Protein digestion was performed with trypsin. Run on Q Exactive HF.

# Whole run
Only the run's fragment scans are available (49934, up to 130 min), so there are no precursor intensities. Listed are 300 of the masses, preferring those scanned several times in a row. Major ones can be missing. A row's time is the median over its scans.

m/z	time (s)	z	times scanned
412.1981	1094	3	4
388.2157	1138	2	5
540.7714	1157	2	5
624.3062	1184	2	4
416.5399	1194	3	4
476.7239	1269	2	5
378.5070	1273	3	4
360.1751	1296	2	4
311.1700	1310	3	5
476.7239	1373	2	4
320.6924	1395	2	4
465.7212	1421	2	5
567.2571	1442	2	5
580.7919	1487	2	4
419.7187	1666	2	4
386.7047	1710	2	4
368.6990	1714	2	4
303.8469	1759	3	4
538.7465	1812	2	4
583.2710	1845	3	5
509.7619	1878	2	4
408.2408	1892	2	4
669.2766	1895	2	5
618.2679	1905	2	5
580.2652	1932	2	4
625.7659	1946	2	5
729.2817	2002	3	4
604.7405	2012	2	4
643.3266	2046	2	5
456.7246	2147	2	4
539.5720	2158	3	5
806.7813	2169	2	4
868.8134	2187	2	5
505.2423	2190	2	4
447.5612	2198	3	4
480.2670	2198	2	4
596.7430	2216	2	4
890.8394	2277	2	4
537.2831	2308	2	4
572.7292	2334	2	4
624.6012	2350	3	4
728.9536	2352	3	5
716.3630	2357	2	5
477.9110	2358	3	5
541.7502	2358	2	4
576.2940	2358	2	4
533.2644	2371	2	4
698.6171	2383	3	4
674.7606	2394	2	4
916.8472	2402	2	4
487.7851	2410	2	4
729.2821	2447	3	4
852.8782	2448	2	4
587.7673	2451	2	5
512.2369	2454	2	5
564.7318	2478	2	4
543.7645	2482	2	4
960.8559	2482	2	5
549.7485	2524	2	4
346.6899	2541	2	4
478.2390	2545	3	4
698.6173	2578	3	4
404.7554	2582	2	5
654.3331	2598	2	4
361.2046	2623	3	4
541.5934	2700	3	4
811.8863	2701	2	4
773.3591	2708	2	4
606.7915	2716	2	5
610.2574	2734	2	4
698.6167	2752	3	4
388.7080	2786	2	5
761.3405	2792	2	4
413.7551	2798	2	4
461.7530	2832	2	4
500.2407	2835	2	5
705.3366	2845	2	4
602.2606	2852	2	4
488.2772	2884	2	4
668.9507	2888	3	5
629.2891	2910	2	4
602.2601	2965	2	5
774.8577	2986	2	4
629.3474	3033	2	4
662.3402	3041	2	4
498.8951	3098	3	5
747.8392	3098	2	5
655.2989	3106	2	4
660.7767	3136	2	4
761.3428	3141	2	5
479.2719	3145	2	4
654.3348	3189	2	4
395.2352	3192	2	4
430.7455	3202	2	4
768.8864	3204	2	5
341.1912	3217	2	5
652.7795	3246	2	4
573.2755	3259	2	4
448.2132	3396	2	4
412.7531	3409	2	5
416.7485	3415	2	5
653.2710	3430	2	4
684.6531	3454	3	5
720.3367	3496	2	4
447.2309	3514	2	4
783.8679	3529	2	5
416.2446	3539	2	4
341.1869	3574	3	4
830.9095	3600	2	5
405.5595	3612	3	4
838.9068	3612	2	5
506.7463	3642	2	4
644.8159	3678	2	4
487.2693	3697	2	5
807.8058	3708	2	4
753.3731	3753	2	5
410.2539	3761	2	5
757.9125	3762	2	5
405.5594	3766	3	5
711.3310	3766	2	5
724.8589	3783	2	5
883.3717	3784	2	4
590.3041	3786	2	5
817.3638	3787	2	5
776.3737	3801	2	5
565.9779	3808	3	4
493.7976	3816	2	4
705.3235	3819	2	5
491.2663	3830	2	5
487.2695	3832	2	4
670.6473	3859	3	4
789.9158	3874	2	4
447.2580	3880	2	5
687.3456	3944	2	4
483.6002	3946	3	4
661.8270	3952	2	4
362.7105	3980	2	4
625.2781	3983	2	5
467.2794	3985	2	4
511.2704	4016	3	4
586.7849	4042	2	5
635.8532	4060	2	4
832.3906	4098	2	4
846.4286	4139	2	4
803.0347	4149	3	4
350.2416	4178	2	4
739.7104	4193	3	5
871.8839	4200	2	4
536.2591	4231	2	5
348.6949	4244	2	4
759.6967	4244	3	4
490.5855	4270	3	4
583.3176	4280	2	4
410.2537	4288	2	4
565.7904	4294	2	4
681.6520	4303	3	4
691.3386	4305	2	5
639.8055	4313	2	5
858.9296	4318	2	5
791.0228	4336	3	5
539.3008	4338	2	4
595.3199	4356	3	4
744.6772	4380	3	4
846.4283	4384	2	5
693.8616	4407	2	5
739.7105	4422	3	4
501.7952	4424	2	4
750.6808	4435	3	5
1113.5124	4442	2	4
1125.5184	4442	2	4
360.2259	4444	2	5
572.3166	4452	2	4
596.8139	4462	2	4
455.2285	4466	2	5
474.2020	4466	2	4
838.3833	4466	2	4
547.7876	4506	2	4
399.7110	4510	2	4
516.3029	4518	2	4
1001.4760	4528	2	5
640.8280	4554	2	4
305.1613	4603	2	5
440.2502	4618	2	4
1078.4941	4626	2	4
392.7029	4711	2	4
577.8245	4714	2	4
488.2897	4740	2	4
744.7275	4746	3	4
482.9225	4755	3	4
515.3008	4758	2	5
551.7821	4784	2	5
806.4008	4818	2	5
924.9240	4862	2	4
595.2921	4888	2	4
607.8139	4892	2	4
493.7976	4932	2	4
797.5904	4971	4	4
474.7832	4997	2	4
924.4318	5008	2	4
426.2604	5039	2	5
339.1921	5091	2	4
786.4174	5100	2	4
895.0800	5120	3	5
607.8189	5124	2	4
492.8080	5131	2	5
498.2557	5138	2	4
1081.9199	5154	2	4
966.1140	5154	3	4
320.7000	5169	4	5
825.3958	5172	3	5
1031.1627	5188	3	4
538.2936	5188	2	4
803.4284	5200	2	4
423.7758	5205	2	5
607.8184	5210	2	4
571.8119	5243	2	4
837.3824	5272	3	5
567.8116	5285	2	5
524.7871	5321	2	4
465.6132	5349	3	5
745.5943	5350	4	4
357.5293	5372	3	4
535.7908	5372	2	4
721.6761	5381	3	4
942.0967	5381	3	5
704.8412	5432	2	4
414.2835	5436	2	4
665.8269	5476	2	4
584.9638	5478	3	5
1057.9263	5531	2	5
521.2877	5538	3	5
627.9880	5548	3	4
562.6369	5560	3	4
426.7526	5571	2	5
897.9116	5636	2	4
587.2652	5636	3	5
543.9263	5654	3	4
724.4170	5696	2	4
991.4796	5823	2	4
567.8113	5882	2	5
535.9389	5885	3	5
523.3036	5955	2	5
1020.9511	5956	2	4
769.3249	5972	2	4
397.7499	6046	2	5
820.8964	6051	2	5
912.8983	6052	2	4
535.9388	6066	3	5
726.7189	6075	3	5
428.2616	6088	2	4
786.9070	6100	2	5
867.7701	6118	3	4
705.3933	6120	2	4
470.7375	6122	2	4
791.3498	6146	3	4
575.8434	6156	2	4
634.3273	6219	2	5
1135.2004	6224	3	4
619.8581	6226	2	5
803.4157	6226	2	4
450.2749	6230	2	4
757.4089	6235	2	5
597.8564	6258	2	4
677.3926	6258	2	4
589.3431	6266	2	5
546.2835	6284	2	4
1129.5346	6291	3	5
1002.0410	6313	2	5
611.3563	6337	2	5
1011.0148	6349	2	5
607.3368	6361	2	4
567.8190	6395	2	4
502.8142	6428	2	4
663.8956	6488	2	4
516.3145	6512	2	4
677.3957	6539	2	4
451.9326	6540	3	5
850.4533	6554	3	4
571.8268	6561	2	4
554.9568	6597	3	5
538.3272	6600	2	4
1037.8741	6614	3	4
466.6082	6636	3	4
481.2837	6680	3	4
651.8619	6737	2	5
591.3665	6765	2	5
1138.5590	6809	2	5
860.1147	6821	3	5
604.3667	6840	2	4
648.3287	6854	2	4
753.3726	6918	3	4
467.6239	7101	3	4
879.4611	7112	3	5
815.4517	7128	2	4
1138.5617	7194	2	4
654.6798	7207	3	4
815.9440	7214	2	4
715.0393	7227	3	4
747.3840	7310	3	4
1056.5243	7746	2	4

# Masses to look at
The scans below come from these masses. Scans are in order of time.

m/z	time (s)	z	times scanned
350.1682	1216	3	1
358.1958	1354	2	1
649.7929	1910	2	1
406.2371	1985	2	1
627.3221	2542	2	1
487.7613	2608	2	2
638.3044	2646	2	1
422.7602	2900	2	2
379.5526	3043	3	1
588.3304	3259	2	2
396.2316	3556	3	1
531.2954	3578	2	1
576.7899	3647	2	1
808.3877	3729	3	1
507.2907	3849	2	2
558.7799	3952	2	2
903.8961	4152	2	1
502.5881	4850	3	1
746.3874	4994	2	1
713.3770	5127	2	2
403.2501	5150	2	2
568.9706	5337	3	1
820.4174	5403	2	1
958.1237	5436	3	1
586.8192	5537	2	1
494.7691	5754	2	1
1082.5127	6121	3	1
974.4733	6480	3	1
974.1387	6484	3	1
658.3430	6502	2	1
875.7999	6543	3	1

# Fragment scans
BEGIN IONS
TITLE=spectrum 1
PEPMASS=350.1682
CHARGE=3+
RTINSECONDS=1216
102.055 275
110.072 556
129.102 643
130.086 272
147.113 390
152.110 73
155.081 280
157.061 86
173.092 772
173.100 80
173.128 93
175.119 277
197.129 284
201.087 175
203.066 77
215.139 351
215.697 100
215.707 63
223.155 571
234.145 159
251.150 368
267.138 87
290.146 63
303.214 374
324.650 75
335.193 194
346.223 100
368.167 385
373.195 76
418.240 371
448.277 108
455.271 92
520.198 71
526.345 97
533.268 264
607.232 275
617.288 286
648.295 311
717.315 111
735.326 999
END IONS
Ranking:
1. AEISDDDRK (confident, 99%)
Interpreted peaks: 735.326 -> y6+, 173.092 -> a2+, 129.102 -> y1-H2O+, 147.113 -> y1+, 368.167 -> y6++, 303.214 -> y2+, 418.240 -> y3+, 648.295 -> y5+, 102.055 -> imm E, 130.086 -> y1-NH3+, 533.268 -> y4+, 201.087 -> b2+, 717.315 -> y6-H2O+, 267.138 -> y4++, 203.066 -> internal SD, 324.650 -> y5++, 152.110 -> y2++

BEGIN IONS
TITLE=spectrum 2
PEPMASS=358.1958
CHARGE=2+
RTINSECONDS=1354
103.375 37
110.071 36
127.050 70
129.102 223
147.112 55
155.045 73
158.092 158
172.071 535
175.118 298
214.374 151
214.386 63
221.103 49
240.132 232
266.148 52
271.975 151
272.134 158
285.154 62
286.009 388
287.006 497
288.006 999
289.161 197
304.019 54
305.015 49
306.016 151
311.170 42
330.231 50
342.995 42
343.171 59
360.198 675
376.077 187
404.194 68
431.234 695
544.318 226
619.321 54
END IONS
Ranking:
1. GNLAAGGR (probable, 85%)
2. another sequence or form (unlikely, 15%)
Interpreted peaks: 431.234 -> y5+, 360.198 -> y4+, 172.071 -> b2+, 175.118 -> y1+, 544.318 -> y6+, 289.161 -> y3+, 158.092 -> y1-NH3+, 272.134 -> y3-NH3+, 155.045 -> b2-NH3+, 285.154 -> b3+, 343.171 -> y4-NH3+

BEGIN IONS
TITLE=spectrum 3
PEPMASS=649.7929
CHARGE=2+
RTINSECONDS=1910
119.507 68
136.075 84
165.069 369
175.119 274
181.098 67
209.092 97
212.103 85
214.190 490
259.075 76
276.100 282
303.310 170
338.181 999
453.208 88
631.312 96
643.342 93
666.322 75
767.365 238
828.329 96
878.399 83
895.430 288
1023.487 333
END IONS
Ranking:
1. M[+15.9949]QQQTNVDYR (confident, 99%)
Interpreted peaks: 338.181 -> y2+, 1023.487 -> y8+, 895.430 -> y7+, 276.100 -> b2+, 175.119 -> y1+, 767.365 -> y6+, 453.208 -> y3+, 212.103 -> b2-CH4SO+, 136.075 -> imm Y, 878.399 -> y7-NH3+, 259.075 -> b2-NH3+, 666.322 -> y5+

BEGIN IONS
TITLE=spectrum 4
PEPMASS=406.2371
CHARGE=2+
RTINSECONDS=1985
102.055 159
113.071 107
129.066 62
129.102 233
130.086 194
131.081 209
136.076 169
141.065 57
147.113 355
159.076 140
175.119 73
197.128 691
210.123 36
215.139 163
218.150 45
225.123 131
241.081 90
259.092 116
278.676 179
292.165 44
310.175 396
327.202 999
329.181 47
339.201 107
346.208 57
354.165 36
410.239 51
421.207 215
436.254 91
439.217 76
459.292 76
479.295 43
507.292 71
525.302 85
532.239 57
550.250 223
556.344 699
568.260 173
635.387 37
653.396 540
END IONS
Ranking:
1. GTPPLQAK (confident, 99%)
Interpreted peaks: 327.202 -> y6++, 556.344 -> y5+, 653.396 -> y6+, 147.113 -> y1+, 129.102 -> y1-H2O+, 131.081 -> a2+, 130.086 -> y1-NH3+, 278.676 -> y5++, 159.076 -> b2+, 339.201 -> internal PLQ, 436.254 -> internal PPLQ, 459.292 -> y4+, 507.292 -> internal PPLQA, 346.208 -> y3+, 141.065 -> b2-H2O+, 410.239 -> internal PLQA, 329.181 -> y3-NH3+, 218.150 -> y2+

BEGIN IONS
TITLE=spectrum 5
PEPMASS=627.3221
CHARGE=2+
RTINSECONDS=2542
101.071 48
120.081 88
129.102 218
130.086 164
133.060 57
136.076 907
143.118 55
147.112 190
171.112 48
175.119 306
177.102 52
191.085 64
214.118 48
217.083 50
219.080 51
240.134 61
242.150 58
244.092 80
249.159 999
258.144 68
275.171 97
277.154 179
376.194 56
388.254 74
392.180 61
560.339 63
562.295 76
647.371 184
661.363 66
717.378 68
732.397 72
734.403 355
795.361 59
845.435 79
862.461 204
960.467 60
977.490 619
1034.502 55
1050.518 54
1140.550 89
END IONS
Ranking:
1. LYDQSSATLQK (confident, 99%)
Interpreted peaks: 249.159 -> a2+, 136.076 -> imm Y, 977.490 -> y9+, 734.403 -> y7+, 129.102 -> y1-H2O+, 862.461 -> y8+, 147.112 -> y1+, 647.371 -> y6+, 277.154 -> b2+, 130.086 -> y1-NH3+, 275.171 -> y2+, 1140.550 -> y10+, 244.092 -> internal DQ, 845.435 -> y8-NH3+, 388.254 -> y3+, 717.378 -> y7-NH3+, 258.144 -> y2-NH3+, 560.339 -> y5+, 392.180 -> b3+, 960.467 -> y9-NH3+, 242.150 -> internal LQ, 101.071 -> imm Q

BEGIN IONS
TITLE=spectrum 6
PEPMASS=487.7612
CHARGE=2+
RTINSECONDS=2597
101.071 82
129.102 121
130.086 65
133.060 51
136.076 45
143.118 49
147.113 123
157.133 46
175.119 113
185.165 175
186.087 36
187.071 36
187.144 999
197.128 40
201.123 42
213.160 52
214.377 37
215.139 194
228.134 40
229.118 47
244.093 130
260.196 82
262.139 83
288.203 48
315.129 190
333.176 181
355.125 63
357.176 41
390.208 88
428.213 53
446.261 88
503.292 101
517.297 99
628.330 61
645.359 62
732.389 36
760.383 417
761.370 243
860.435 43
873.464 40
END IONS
Ranking:
1. TLDQAIADK (confident, 99%)
Interpreted peaks: 187.144 -> a2+, 760.383 -> y7+, 215.139 -> b2+, 315.129 -> internal DQA, 333.176 -> y3+, 244.093 -> internal DQ, 147.113 -> y1+, 129.102 -> y1-H2O+, 517.297 -> y5+, 446.261 -> y4+, 262.139 -> y2+, 101.071 -> imm Q, 130.086 -> y1-NH3+, 645.359 -> y6+, 628.330 -> y6-NH3+, 428.213 -> internal LDQA, 229.118 -> internal LD, 201.123 -> internal LD-CO, 357.176 -> internal LDQ, 197.128 -> b2-H2O+, 873.464 -> y8+, 187.071 -> internal AD

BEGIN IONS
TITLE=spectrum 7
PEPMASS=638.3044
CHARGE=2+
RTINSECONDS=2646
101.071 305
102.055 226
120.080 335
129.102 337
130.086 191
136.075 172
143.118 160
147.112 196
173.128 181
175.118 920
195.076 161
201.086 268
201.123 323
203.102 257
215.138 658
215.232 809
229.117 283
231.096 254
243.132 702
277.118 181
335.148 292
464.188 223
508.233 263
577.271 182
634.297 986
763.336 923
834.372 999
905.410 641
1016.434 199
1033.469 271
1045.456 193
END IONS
Ranking:
1. IEQAAEGLEC[+57.0215]R (confident, 99%)
Interpreted peaks: 834.372 -> y7+, 634.297 -> y5+, 763.336 -> y6+, 175.118 -> y1+, 243.132 -> b2+, 215.138 -> a2+, 905.410 -> y8+, 101.071 -> imm Q, 335.148 -> y2+, 1033.469 -> y9+, 201.086 -> internal AE, 508.233 -> y9-H2O++, 102.055 -> imm E, 464.188 -> y3+, 1016.434 -> y9-NH3+, 577.271 -> y4+

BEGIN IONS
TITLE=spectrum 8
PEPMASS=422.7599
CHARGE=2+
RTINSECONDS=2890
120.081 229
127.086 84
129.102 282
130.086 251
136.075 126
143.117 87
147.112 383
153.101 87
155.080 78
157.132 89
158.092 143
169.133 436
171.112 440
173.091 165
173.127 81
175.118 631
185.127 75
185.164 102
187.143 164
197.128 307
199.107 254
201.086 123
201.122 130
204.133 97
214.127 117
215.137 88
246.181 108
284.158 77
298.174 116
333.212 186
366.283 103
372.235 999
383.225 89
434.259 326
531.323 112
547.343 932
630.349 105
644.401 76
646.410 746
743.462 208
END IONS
Ranking:
1. TPVLTSVK (confident, 99%)
Interpreted peaks: 372.235 -> y7++, 547.343 -> y5+, 646.410 -> y6+, 171.112 -> a2+, 169.133 -> internal PV-CO, 147.112 -> y1+, 434.259 -> y4+, 197.128 -> internal PV, 129.102 -> y1-H2O+, 199.107 -> b2+, 130.086 -> y1-NH3+, 743.462 -> y7+, 333.212 -> y3+, 187.143 -> internal LT-CO, 298.174 -> b3+, 246.181 -> y2+, 215.137 -> internal LT

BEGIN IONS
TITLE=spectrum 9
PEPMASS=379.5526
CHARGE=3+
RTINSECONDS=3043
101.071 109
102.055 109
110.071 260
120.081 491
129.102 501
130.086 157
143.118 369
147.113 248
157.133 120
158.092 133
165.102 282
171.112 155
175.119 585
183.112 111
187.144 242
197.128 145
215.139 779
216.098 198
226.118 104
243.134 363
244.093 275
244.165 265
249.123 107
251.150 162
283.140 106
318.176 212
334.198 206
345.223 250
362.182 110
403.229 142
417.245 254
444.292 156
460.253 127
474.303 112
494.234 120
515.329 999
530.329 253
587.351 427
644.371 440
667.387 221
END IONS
Ranking:
1. INEIHIVGNK (probable, 95%)
Interpreted peaks: 129.102 -> y1-H2O+, 110.071 -> imm H, 417.245 -> y4+, 530.329 -> y5+, 147.113 -> y1+, 667.387 -> y6+, 318.176 -> y3+, 334.198 -> y6++, 130.086 -> y1-NH3+, 102.055 -> imm E

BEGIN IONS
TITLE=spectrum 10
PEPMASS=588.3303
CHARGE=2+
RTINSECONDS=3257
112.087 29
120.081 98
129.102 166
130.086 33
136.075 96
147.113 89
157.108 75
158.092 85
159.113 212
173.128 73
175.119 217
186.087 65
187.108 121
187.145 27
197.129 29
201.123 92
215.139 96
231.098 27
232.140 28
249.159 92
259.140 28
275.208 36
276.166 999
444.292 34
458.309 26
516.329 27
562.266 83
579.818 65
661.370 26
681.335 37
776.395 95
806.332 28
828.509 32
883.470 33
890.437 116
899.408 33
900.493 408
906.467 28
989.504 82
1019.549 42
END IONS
Ranking:
1. RIFVPTADTR (probable, 90%)
Interpreted peaks: 276.166 -> y2+, 900.493 -> b8+, 175.119 -> y1+, 120.081 -> imm F, 158.092 -> y1-NH3+, 157.108 -> y1-H2O+, 579.818 -> p-NH3++, 1019.549 -> y9+, 883.470 -> b8-NH3+, 112.087 -> imm R-NH3, 197.129 -> internal VP, 906.467 -> y8+, 259.140 -> y2-NH3+, 516.329 -> b4+

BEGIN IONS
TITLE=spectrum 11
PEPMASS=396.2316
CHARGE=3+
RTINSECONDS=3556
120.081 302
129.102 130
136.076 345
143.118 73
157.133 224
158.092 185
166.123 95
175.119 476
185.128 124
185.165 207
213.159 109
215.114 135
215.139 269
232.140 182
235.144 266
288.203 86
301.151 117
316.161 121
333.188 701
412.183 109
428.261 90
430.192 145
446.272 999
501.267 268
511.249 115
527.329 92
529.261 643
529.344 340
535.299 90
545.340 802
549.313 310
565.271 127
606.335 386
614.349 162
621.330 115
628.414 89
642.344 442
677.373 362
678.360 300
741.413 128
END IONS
Ranking:
1. KGDEVIVLTGR (confident, 99%)
Interpreted peaks: 446.272 -> y4+, 545.340 -> y5+, 333.188 -> y3+, 529.261 -> b5+, 175.119 -> y1+, 642.344 -> b6+, 215.139 -> internal LT, 501.267 -> a5+, 185.165 -> internal VI-CO, 158.092 -> y1-NH3+, 232.140 -> y2+, 614.349 -> a6+, 430.192 -> b4+, 215.114 -> y2-NH3+, 741.413 -> b7+, 316.161 -> y3-NH3+, 301.151 -> b3+, 511.249 -> b5-H2O+, 213.159 -> internal VI, 412.183 -> b4-H2O+, 527.329 -> y5-H2O+, 428.261 -> y4-H2O+

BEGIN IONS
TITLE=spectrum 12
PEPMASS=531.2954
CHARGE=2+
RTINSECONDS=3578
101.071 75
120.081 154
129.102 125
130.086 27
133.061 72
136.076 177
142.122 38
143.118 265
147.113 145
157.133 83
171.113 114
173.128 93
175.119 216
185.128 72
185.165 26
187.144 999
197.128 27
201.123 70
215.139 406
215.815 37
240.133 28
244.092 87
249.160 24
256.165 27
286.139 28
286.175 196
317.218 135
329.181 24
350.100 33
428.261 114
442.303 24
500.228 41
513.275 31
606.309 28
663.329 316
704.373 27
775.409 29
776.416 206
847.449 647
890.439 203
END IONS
Ranking:
1. TIALGSSDGLK (probable, 95%)
Interpreted peaks: 187.144 -> a2+, 847.449 -> y9+, 215.139 -> b2+, 663.329 -> y7+, 143.118 -> internal LG-CO, 776.416 -> y8+, 286.175 -> b3+, 147.113 -> y1+, 317.218 -> y3+, 129.102 -> y1-H2O+, 171.113 -> internal LG, 157.133 -> internal IA-CO, 185.128 -> internal IA, 286.139 -> internal DGL, 606.309 -> y6+, 197.128 -> b2-H2O+, 130.086 -> y1-NH3+, 329.181 -> internal ALGS

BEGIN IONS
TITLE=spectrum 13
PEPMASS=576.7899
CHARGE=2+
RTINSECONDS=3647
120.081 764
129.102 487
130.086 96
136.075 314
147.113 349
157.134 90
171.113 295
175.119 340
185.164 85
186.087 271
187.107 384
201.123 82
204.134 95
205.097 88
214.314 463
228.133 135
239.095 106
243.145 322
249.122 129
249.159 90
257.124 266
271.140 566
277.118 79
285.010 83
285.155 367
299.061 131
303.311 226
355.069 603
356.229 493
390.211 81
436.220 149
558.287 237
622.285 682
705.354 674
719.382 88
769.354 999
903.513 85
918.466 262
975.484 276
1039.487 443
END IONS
Ranking:
1. LGGGVFGEAM[+15.9949]AK (confident, 99%)
Interpreted peaks: 769.354 -> y7+, 120.081 -> imm F, 622.285 -> y6+, 705.354 -> y7-CH4SO+, 271.140 -> internal GGGV, 129.102 -> y1-H2O+, 1039.487 -> y11+, 285.155 -> b4+, 147.113 -> y1+, 171.113 -> b2+, 975.484 -> y11-CH4SO+, 918.466 -> y10-CH4SO+, 558.287 -> y6-CH4SO+, 436.220 -> y4+, 228.133 -> b3+, 130.086 -> y1-NH3+, 201.123 -> y2-NH3+

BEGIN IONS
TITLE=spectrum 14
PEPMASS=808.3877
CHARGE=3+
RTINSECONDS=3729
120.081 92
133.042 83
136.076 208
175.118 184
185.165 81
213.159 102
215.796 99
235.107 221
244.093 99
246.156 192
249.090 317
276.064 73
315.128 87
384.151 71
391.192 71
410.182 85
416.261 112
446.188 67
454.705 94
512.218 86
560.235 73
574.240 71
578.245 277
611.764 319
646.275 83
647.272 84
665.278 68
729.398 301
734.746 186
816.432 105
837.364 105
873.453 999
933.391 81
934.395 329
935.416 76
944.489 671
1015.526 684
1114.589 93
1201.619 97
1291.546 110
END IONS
Ranking:
1. TM[+15.9949]TEVSTAADQASVAAGSGQQGLAR (confident, 99%)
Interpreted peaks: 873.453 -> y9+, 1015.526 -> y11+, 944.489 -> y10+, 249.090 -> b2+, 729.398 -> y7+, 578.245 -> b5+, 246.156 -> y2+, 175.118 -> y1+, 416.261 -> y4+, 1291.546 -> b13-H2O+, 837.364 -> b8+, 816.432 -> y8+, 244.093 -> internal DQ, 1201.619 -> y13+, 1114.589 -> y12+, 315.128 -> internal ADQ, 647.272 -> b6-H2O+, 560.235 -> b5-H2O+, 665.278 -> b6+

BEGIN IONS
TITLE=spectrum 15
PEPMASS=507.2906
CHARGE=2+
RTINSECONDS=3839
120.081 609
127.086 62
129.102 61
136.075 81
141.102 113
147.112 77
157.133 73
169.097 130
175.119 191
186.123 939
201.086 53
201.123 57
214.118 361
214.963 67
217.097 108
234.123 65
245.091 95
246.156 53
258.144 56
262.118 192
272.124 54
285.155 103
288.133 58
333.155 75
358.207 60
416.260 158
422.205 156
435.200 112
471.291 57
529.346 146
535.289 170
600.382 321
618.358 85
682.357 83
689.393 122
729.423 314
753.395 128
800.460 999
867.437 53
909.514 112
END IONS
Ranking:
1. NVAEAIVAAR (confident, 99%)
Interpreted peaks: 800.460 -> y8+, 186.123 -> a2+, 214.118 -> b2+, 600.382 -> y6+, 729.423 -> y7+, 175.119 -> y1+, 416.260 -> y4+, 529.346 -> y5+, 285.155 -> b3+, 272.124 -> internal AEA, 246.156 -> y2+, 201.086 -> internal AE
Probably co-isolated: FNAFIM[+15.9949]QK [z=2] - 147.112 -> y1+, 262.118 -> b2+, 333.155 -> b3+, 422.205 -> y3+, 535.289 -> y4+, 682.357 -> y5+, 753.395 -> y6+, 867.437 -> y7+

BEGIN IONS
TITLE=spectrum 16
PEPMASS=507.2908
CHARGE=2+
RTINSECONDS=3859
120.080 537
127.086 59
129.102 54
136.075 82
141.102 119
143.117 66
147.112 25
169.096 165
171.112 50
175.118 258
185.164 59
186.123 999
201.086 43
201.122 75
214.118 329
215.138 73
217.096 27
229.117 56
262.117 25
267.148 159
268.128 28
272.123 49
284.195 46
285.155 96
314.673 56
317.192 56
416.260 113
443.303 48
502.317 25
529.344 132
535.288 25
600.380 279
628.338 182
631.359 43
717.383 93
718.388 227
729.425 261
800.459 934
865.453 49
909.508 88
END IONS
The same precursor as scan 15 and at about the same time. Shared peaks include that scan's b2+, b3+, y1+, y4+, y5+, y6+, y7+ and y8+.
Ranking:
1. NVAEAIVAAR (confident, 99%)
Interpreted peaks: 186.123 -> a2+, 800.459 -> y8+, 214.118 -> b2+, 600.380 -> y6+, 729.425 -> y7+, 175.118 -> y1+, 529.344 -> y5+, 416.260 -> y4+, 285.155 -> b3+, 143.117 -> internal VA-CO, 317.192 -> y3+, 171.112 -> internal VA, 272.123 -> internal AEA, 284.195 -> internal AIV, 201.086 -> internal AE, 268.128 -> b3-NH3+

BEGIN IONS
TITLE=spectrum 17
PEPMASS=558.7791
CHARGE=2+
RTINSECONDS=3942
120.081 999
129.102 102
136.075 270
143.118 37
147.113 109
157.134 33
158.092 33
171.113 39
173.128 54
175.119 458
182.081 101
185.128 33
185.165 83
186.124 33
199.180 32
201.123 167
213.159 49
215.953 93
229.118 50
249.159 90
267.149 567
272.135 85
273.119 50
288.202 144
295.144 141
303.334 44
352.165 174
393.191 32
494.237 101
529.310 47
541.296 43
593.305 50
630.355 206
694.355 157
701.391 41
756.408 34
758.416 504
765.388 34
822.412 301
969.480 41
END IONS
Ranking:
1. FFGATVTAM[+15.9949]R (confident, 99%)
Interpreted peaks: 120.081 -> imm F, 267.149 -> a2+, 758.416 -> y8-CH4SO+, 175.119 -> y1+, 822.412 -> y8+, 630.355 -> y6-CH4SO+, 352.165 -> b3+, 201.123 -> internal TV, 694.355 -> y6+, 295.144 -> b2+, 494.237 -> y4+, 173.128 -> internal TV-CO, 593.305 -> y5+, 529.310 -> y5-CH4SO+, 701.391 -> y7-CH4SO+, 969.480 -> y9+, 765.388 -> y7+, 158.092 -> y1-NH3+, 393.191 -> y3+

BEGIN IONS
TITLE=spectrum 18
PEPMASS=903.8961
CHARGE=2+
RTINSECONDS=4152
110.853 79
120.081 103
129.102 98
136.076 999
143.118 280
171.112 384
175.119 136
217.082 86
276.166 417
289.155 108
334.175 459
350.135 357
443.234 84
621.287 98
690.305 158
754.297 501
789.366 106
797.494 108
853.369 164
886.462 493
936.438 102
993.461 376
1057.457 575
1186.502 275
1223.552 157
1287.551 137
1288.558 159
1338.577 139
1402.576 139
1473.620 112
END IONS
Ranking:
1. AVYADTEGFVSEM[+15.9949]DTR (confident, 99%)
Interpreted peaks: 136.076 -> imm Y, 1057.457 -> y9+, 754.297 -> y6+, 334.175 -> b3+, 276.166 -> y2+, 171.112 -> b2+, 993.461 -> y9-CH4SO+, 350.135 -> internal YAD, 143.118 -> a2+, 1186.502 -> y10+, 853.369 -> y7+, 1288.558 -> y11+ 13C, 690.305 -> y6-CH4SO+, 1223.552 -> y11-CH4SO+, 1402.576 -> y12+, 1338.577 -> y12-CH4SO+, 1287.551 -> y11+, 175.119 -> y1+, 1473.620 -> y13+, 120.081 -> imm F, 936.438 -> y8-CH4SO+, 621.287 -> b6+, 217.082 -> internal DT

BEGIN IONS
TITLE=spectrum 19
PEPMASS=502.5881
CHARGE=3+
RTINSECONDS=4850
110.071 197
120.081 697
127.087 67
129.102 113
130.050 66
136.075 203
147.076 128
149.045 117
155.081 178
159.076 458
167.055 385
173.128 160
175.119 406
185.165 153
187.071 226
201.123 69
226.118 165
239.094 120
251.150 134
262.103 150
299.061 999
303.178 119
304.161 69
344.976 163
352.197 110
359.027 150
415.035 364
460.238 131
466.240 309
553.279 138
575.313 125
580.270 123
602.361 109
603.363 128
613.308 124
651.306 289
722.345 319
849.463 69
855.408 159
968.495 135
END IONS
Ranking:
1. DATLHLNQFYQR (confident, 99%)
Interpreted peaks: 120.081 -> imm F, 159.076 -> a2+, 175.119 -> y1+, 466.240 -> y3+, 187.071 -> b2+, 136.075 -> imm Y, 110.071 -> imm H, 855.408 -> y6+, 553.279 -> y8++, 968.495 -> y7+, 613.308 -> y4+, 303.178 -> y2+, 352.197 -> internal TLH

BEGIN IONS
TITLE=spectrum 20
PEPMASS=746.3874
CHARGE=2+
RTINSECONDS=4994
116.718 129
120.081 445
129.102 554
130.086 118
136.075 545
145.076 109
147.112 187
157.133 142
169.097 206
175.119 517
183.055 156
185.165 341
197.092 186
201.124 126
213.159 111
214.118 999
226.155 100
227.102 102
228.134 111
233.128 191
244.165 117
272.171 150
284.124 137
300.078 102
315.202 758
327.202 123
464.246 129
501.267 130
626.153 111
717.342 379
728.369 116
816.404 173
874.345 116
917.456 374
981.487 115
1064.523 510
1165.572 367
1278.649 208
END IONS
Ranking:
1. VNLTFTVSEGEPAK (confident, 99%)
Interpreted peaks: 214.118 -> b2+, 315.202 -> y3+, 129.102 -> y1-H2O+, 1064.523 -> y10+, 120.081 -> imm F, 717.342 -> y7+, 917.456 -> y9+, 1165.572 -> y11+, 1278.649 -> y12+, 169.097 -> internal PA, 147.112 -> y1+, 197.092 -> b2-NH3+, 816.404 -> y8+, 284.124 -> internal GEP, 501.267 -> y5+, 201.124 -> y2-NH3+, 327.202 -> b3+, 130.086 -> y1-NH3+, 228.134 -> internal NL, 227.102 -> internal EP

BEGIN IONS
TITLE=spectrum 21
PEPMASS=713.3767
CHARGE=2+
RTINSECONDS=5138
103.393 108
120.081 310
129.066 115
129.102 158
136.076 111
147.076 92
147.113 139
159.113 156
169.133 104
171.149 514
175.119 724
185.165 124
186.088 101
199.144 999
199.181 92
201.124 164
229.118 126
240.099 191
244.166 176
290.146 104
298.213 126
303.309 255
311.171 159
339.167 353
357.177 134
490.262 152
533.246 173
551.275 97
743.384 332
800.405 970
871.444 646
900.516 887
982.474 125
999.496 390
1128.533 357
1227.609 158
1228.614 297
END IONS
Ranking:
1. VVVEQAGPLGWDR (confident, 99%)
Interpreted peaks: 199.144 -> b2+, 800.405 -> y7+, 175.119 -> y1+, 871.444 -> y8+, 171.149 -> a2+, 999.496 -> y9+, 1128.533 -> y10+, 339.167 -> internal VEQ-H2O, 743.384 -> y6+, 533.246 -> y4+, 201.124 -> internal VE-CO, 1227.609 -> y11+, 357.177 -> internal VEQ, 229.118 -> internal VE, 298.213 -> b3+, 982.474 -> y9-NH3+, 129.066 -> internal AG, 290.146 -> y2+

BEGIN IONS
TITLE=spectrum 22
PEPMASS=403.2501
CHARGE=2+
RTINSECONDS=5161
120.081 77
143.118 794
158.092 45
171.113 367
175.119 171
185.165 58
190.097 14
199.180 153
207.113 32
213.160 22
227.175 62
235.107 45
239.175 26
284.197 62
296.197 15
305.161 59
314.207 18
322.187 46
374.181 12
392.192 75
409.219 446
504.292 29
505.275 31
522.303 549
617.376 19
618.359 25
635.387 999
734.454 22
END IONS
Ranking: no peptide assigned

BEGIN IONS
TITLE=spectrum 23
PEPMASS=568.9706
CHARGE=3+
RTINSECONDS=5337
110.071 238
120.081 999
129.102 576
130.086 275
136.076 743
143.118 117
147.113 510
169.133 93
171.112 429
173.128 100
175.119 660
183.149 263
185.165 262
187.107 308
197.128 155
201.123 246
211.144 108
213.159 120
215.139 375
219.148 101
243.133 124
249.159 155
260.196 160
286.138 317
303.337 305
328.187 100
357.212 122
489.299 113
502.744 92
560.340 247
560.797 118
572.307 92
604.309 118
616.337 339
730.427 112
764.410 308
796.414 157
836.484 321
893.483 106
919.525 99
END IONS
Ranking:
1. LGDVLSHM[+15.9949]YLASAALK (confident, 99%)
Interpreted peaks: 136.076 -> imm Y, 129.102 -> y1-H2O+, 147.113 -> y1+, 171.112 -> b2+, 836.484 -> y8+, 286.138 -> b3+, 764.410 -> y15-CH4SO++, 130.086 -> y1-NH3+, 560.340 -> y6+, 110.071 -> imm H, 260.196 -> y2+, 796.414 -> y15++, 560.797 -> y10++, 604.309 -> y11++, 143.118 -> a2+, 489.299 -> y5+, 328.187 -> internal DVL, 919.525 -> y9-CH4SO+, 572.307 -> y11-CH4SO++

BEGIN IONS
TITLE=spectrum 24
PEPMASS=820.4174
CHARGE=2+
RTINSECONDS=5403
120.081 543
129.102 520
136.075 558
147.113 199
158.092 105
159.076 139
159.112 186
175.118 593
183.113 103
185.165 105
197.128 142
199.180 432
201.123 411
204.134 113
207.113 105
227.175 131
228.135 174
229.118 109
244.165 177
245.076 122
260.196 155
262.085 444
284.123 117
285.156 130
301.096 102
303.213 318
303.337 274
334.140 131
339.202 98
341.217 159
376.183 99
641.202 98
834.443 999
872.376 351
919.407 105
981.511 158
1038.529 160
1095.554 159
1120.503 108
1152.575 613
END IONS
Ranking:
1. LINM[+15.9949]GGGFPANYITR (confident, 99%)
Interpreted peaks: 834.443 -> y7+, 1152.575 -> y11+, 175.118 -> y1+, 136.075 -> imm Y, 120.081 -> imm F, 262.085 -> internal NM[+15.9949], 199.180 -> a2+, 228.135 -> internal IN, 1038.529 -> y9+, 1095.554 -> y10+, 341.217 -> b3+, 981.511 -> y8+, 227.175 -> b2+, 158.092 -> y1-NH3+

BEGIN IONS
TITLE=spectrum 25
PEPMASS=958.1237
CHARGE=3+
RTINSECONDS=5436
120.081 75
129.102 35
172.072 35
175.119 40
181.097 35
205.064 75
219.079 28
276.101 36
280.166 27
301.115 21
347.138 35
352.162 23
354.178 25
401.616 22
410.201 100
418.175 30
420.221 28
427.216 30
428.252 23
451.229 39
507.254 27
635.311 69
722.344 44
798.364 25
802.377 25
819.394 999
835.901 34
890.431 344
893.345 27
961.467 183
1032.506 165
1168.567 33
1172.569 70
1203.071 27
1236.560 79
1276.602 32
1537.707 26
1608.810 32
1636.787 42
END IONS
Ranking:
1. GNPTVEAEVHLEGGFVGM[+15.9949]AAAPSGASTGSR (probable, 90%)
Interpreted peaks: 819.394 -> y9+, 890.431 -> y10+, 961.467 -> y11+, 1032.506 -> y12+, 410.201 -> y9++, 1236.560 -> y14+, 120.081 -> imm F, 205.064 -> internal GM[+15.9949], 1172.569 -> y14-CH4SO+, 635.311 -> y7+, 722.344 -> y8+, 1636.787 -> b16+, 175.119 -> y1+, 451.229 -> b5-H2O+, 276.101 -> internal GM[+15.9949]A, 347.138 -> internal GM[+15.9949]AA, 172.072 -> b2+, 1276.602 -> b12+, 1608.810 -> a16+, 427.216 -> internal PTVE, 420.221 -> y4+, 219.079 -> internal M[+15.9949]A, 507.254 -> y5+, 802.377 -> y9-NH3+, 798.364 -> b8+, 352.162 -> b4-H2O+

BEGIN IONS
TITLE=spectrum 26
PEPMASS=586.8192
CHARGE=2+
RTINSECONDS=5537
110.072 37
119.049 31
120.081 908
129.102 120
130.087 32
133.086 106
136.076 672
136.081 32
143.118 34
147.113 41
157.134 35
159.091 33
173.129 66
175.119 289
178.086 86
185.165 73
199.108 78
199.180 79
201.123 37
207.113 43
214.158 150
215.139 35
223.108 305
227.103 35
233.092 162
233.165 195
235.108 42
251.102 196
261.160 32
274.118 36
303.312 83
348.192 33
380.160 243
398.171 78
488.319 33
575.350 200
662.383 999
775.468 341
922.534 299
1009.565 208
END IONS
Ranking:
1. YSFISSTLVR (confident, 99%)
Interpreted peaks: 662.383 -> y6+, 120.081 -> imm F, 136.076 -> imm Y, 775.468 -> y7+, 223.108 -> a2+, 922.534 -> y8+, 175.119 -> y1+, 380.160 -> b3-H2O+, 1009.565 -> y9+, 575.350 -> y5+, 251.102 -> b2+, 233.165 -> internal FI-CO, 233.092 -> b2-H2O+, 398.171 -> b3+, 173.129 -> internal IS-CO, 207.113 -> internal SF-CO, 235.108 -> internal SF, 201.123 -> internal IS, 215.139 -> internal TL, 348.192 -> internal SFI, 488.319 -> y4+, 261.160 -> internal FI

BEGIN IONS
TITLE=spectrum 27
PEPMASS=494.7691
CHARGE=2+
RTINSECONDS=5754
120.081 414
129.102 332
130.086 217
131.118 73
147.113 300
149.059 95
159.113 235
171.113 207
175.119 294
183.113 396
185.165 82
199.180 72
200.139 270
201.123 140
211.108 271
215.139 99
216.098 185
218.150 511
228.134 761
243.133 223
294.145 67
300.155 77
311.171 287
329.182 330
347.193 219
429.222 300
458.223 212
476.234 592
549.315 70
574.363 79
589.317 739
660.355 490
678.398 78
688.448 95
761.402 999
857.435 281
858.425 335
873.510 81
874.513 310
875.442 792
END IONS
Ranking:
1. INTAIEEAK (confident, 99%)
Interpreted peaks: 761.402 -> y7+, 875.442 -> y8+, 228.134 -> b2+, 589.317 -> y5+, 476.234 -> y4+, 218.150 -> y2+, 660.355 -> y6+, 858.425 -> y8-NH3+, 129.102 -> y1-H2O+, 329.182 -> b3+, 429.222 -> y8-H2O++, 147.113 -> y1+, 311.171 -> b3-H2O+, 857.435 -> y8-H2O+, 211.108 -> b2-NH3+, 200.139 -> a2+, 243.133 -> internal IE, 347.193 -> y3+, 130.086 -> y1-NH3+, 458.223 -> y4-H2O+, 216.098 -> internal NT, 201.123 -> y2-NH3+, 215.139 -> internal IE-CO

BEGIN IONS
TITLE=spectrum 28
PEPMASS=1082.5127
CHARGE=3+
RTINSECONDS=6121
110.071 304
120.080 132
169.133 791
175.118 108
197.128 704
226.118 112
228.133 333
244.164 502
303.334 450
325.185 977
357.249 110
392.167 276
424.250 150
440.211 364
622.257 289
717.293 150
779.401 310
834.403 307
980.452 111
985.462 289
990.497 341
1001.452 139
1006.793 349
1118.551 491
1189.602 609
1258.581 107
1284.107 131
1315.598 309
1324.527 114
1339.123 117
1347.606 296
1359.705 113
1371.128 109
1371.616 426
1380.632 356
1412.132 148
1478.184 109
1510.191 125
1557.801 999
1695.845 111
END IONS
Ranking:
1. AGVPVQDM[+15.9949]EM[+15.9949]WQFHPTGIAGAGVLVTEGC[+57.0215]R (probable, 90%)
Interpreted peaks: 1557.801 -> y16+, 325.185 -> b4+, 169.133 -> internal VP-CO, 197.128 -> internal VP, 1189.602 -> y12+, 1118.551 -> y11+, 440.211 -> internal PVQD, 1006.793 -> y27+++, 990.497 -> y9+, 228.133 -> b3+, 779.401 -> y16++, 1315.598 -> y24-CH4SO++, 834.403 -> y7+, 110.071 -> imm H, 1347.606 -> y24++, 622.257 -> y5+, 392.167 -> y3+, 424.250 -> b5+, 120.080 -> imm F, 1359.705 -> y14+, 175.118 -> y1+

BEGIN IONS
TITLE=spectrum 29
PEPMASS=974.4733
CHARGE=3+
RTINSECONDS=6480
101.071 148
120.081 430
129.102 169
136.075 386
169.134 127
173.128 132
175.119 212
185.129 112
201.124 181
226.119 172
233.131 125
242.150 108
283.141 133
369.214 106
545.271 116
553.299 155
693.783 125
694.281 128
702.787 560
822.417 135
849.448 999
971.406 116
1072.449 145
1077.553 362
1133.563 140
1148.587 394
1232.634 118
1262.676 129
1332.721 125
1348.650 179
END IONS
Ranking:
1. QAIDDDANQTGQM[+15.9949]LAALADLPQATFASK picked at isotope +1 (probable, 90%)
Interpreted peaks: 849.448 -> y8+, 120.081 -> imm F, 1148.587 -> y11+, 1077.553 -> y10+, 226.119 -> internal PQ, 129.102 -> y1-H2O+, 553.299 -> y5+, 101.071 -> a1+, 1072.449 -> b10+, 1332.721 -> y13+, 971.406 -> b9+, 545.271 -> internal PQATF, 185.129 -> internal AI

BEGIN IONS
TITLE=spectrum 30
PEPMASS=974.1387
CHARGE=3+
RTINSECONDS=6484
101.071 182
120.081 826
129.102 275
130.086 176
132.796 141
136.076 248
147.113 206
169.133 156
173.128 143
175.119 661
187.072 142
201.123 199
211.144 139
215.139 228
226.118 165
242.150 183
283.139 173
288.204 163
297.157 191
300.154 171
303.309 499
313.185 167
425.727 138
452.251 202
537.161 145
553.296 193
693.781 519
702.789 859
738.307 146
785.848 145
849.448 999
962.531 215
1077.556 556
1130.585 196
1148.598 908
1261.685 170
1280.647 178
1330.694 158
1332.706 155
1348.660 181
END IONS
Ranking:
1. QAIDDDANQTGQM[+15.9949]LAALADLPQATFASK (probable, 90%)
Interpreted peaks: 849.448 -> y8+, 1148.598 -> y11+, 120.081 -> imm F, 1077.556 -> y10+, 129.102 -> y1-H2O+, 962.531 -> y9+, 147.113 -> y1+, 452.251 -> y4+, 1130.585 -> y11-H2O+, 553.296 -> y5+, 297.157 -> internal PQA, 101.071 -> a1+, 130.086 -> y1-NH3+, 300.154 -> internal AID, 1261.685 -> y12+, 313.185 -> b3+, 226.118 -> internal PQ, 1332.706 -> y13+, 187.072 -> internal DA, 211.144 -> internal LP

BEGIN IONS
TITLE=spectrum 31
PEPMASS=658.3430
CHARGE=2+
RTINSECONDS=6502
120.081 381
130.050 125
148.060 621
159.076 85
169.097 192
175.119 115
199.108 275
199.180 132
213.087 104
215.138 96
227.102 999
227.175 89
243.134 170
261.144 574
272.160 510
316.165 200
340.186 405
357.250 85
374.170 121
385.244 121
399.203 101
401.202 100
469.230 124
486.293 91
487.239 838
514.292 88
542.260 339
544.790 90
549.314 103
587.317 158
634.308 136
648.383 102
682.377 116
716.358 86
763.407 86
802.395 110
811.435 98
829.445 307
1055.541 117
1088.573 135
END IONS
Ranking: unassigned

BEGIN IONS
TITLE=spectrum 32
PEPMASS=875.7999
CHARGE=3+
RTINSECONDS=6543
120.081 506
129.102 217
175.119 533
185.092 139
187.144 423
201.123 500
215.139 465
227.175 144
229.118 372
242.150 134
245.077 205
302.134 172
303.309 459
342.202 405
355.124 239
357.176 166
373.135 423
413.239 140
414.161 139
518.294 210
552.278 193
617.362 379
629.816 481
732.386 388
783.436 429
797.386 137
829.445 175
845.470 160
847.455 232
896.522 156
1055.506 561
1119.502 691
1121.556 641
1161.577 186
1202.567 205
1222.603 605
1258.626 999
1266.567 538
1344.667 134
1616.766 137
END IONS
Ranking:
1. TLIQGGNVLLLDEPSNDLDVETLR picked at isotope +1 (probable, 90%)
Interpreted peaks: 1258.626 -> y11+, 175.119 -> y1+, 629.816 -> y11++, 215.139 -> b2+, 783.436 -> b8+, 187.144 -> a2+, 342.202 -> internal LLD, 732.386 -> y6+, 617.362 -> y5+, 518.294 -> y4+, 1161.577 -> y10+, 845.470 -> y7+, 896.522 -> b9+, 414.161 -> internal PSND

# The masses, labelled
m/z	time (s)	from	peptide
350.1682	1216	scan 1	AEISDDDRK
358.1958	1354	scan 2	GNLAAGGR
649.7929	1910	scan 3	M[+15.9949]QQQTNVDYR
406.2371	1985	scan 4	GTPPLQAK
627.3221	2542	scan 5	LYDQSSATLQK
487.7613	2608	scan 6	TLDQAIADK
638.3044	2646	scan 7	IEQAAEGLEC[+57.0215]R
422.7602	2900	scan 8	TPVLTSVK
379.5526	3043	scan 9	INEIHIVGNK
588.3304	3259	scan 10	RIFVPTADTR
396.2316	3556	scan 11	KGDEVIVLTGR
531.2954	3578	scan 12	TIALGSSDGLK
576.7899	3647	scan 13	LGGGVFGEAM[+15.9949]AK
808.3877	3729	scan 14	TM[+15.9949]TEVSTAADQASVAAGSGQQGLAR
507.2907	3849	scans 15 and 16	NVAEAIVAAR
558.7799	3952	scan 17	FFGATVTAM[+15.9949]R
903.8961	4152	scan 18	AVYADTEGFVSEM[+15.9949]DTR
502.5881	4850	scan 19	DATLHLNQFYQR
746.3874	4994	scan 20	VNLTFTVSEGEPAK
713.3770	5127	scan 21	VVVEQAGPLGWDR
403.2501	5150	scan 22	unassigned
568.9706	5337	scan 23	LGDVLSHM[+15.9949]YLASAALK
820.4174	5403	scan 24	LINM[+15.9949]GGGFPANYITR
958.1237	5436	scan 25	GNPTVEAEVHLEGGFVGM[+15.9949]AAAPSGASTGSR
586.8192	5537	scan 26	YSFISSTLVR
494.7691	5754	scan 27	INTAIEEAK
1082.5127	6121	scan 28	AGVPVQDM[+15.9949]EM[+15.9949]WQFHPTGIAGAGVLVTEGC[+57.0215]R
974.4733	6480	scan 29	QAIDDDANQTGQM[+15.9949]LAALADLPQATFASK picked at isotope +1
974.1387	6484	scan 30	QAIDDDANQTGQM[+15.9949]LAALADLPQATFASK
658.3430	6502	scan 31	unassigned
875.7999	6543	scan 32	TLIQGGNVLLLDEPSNDLDVETLR picked at isotope +1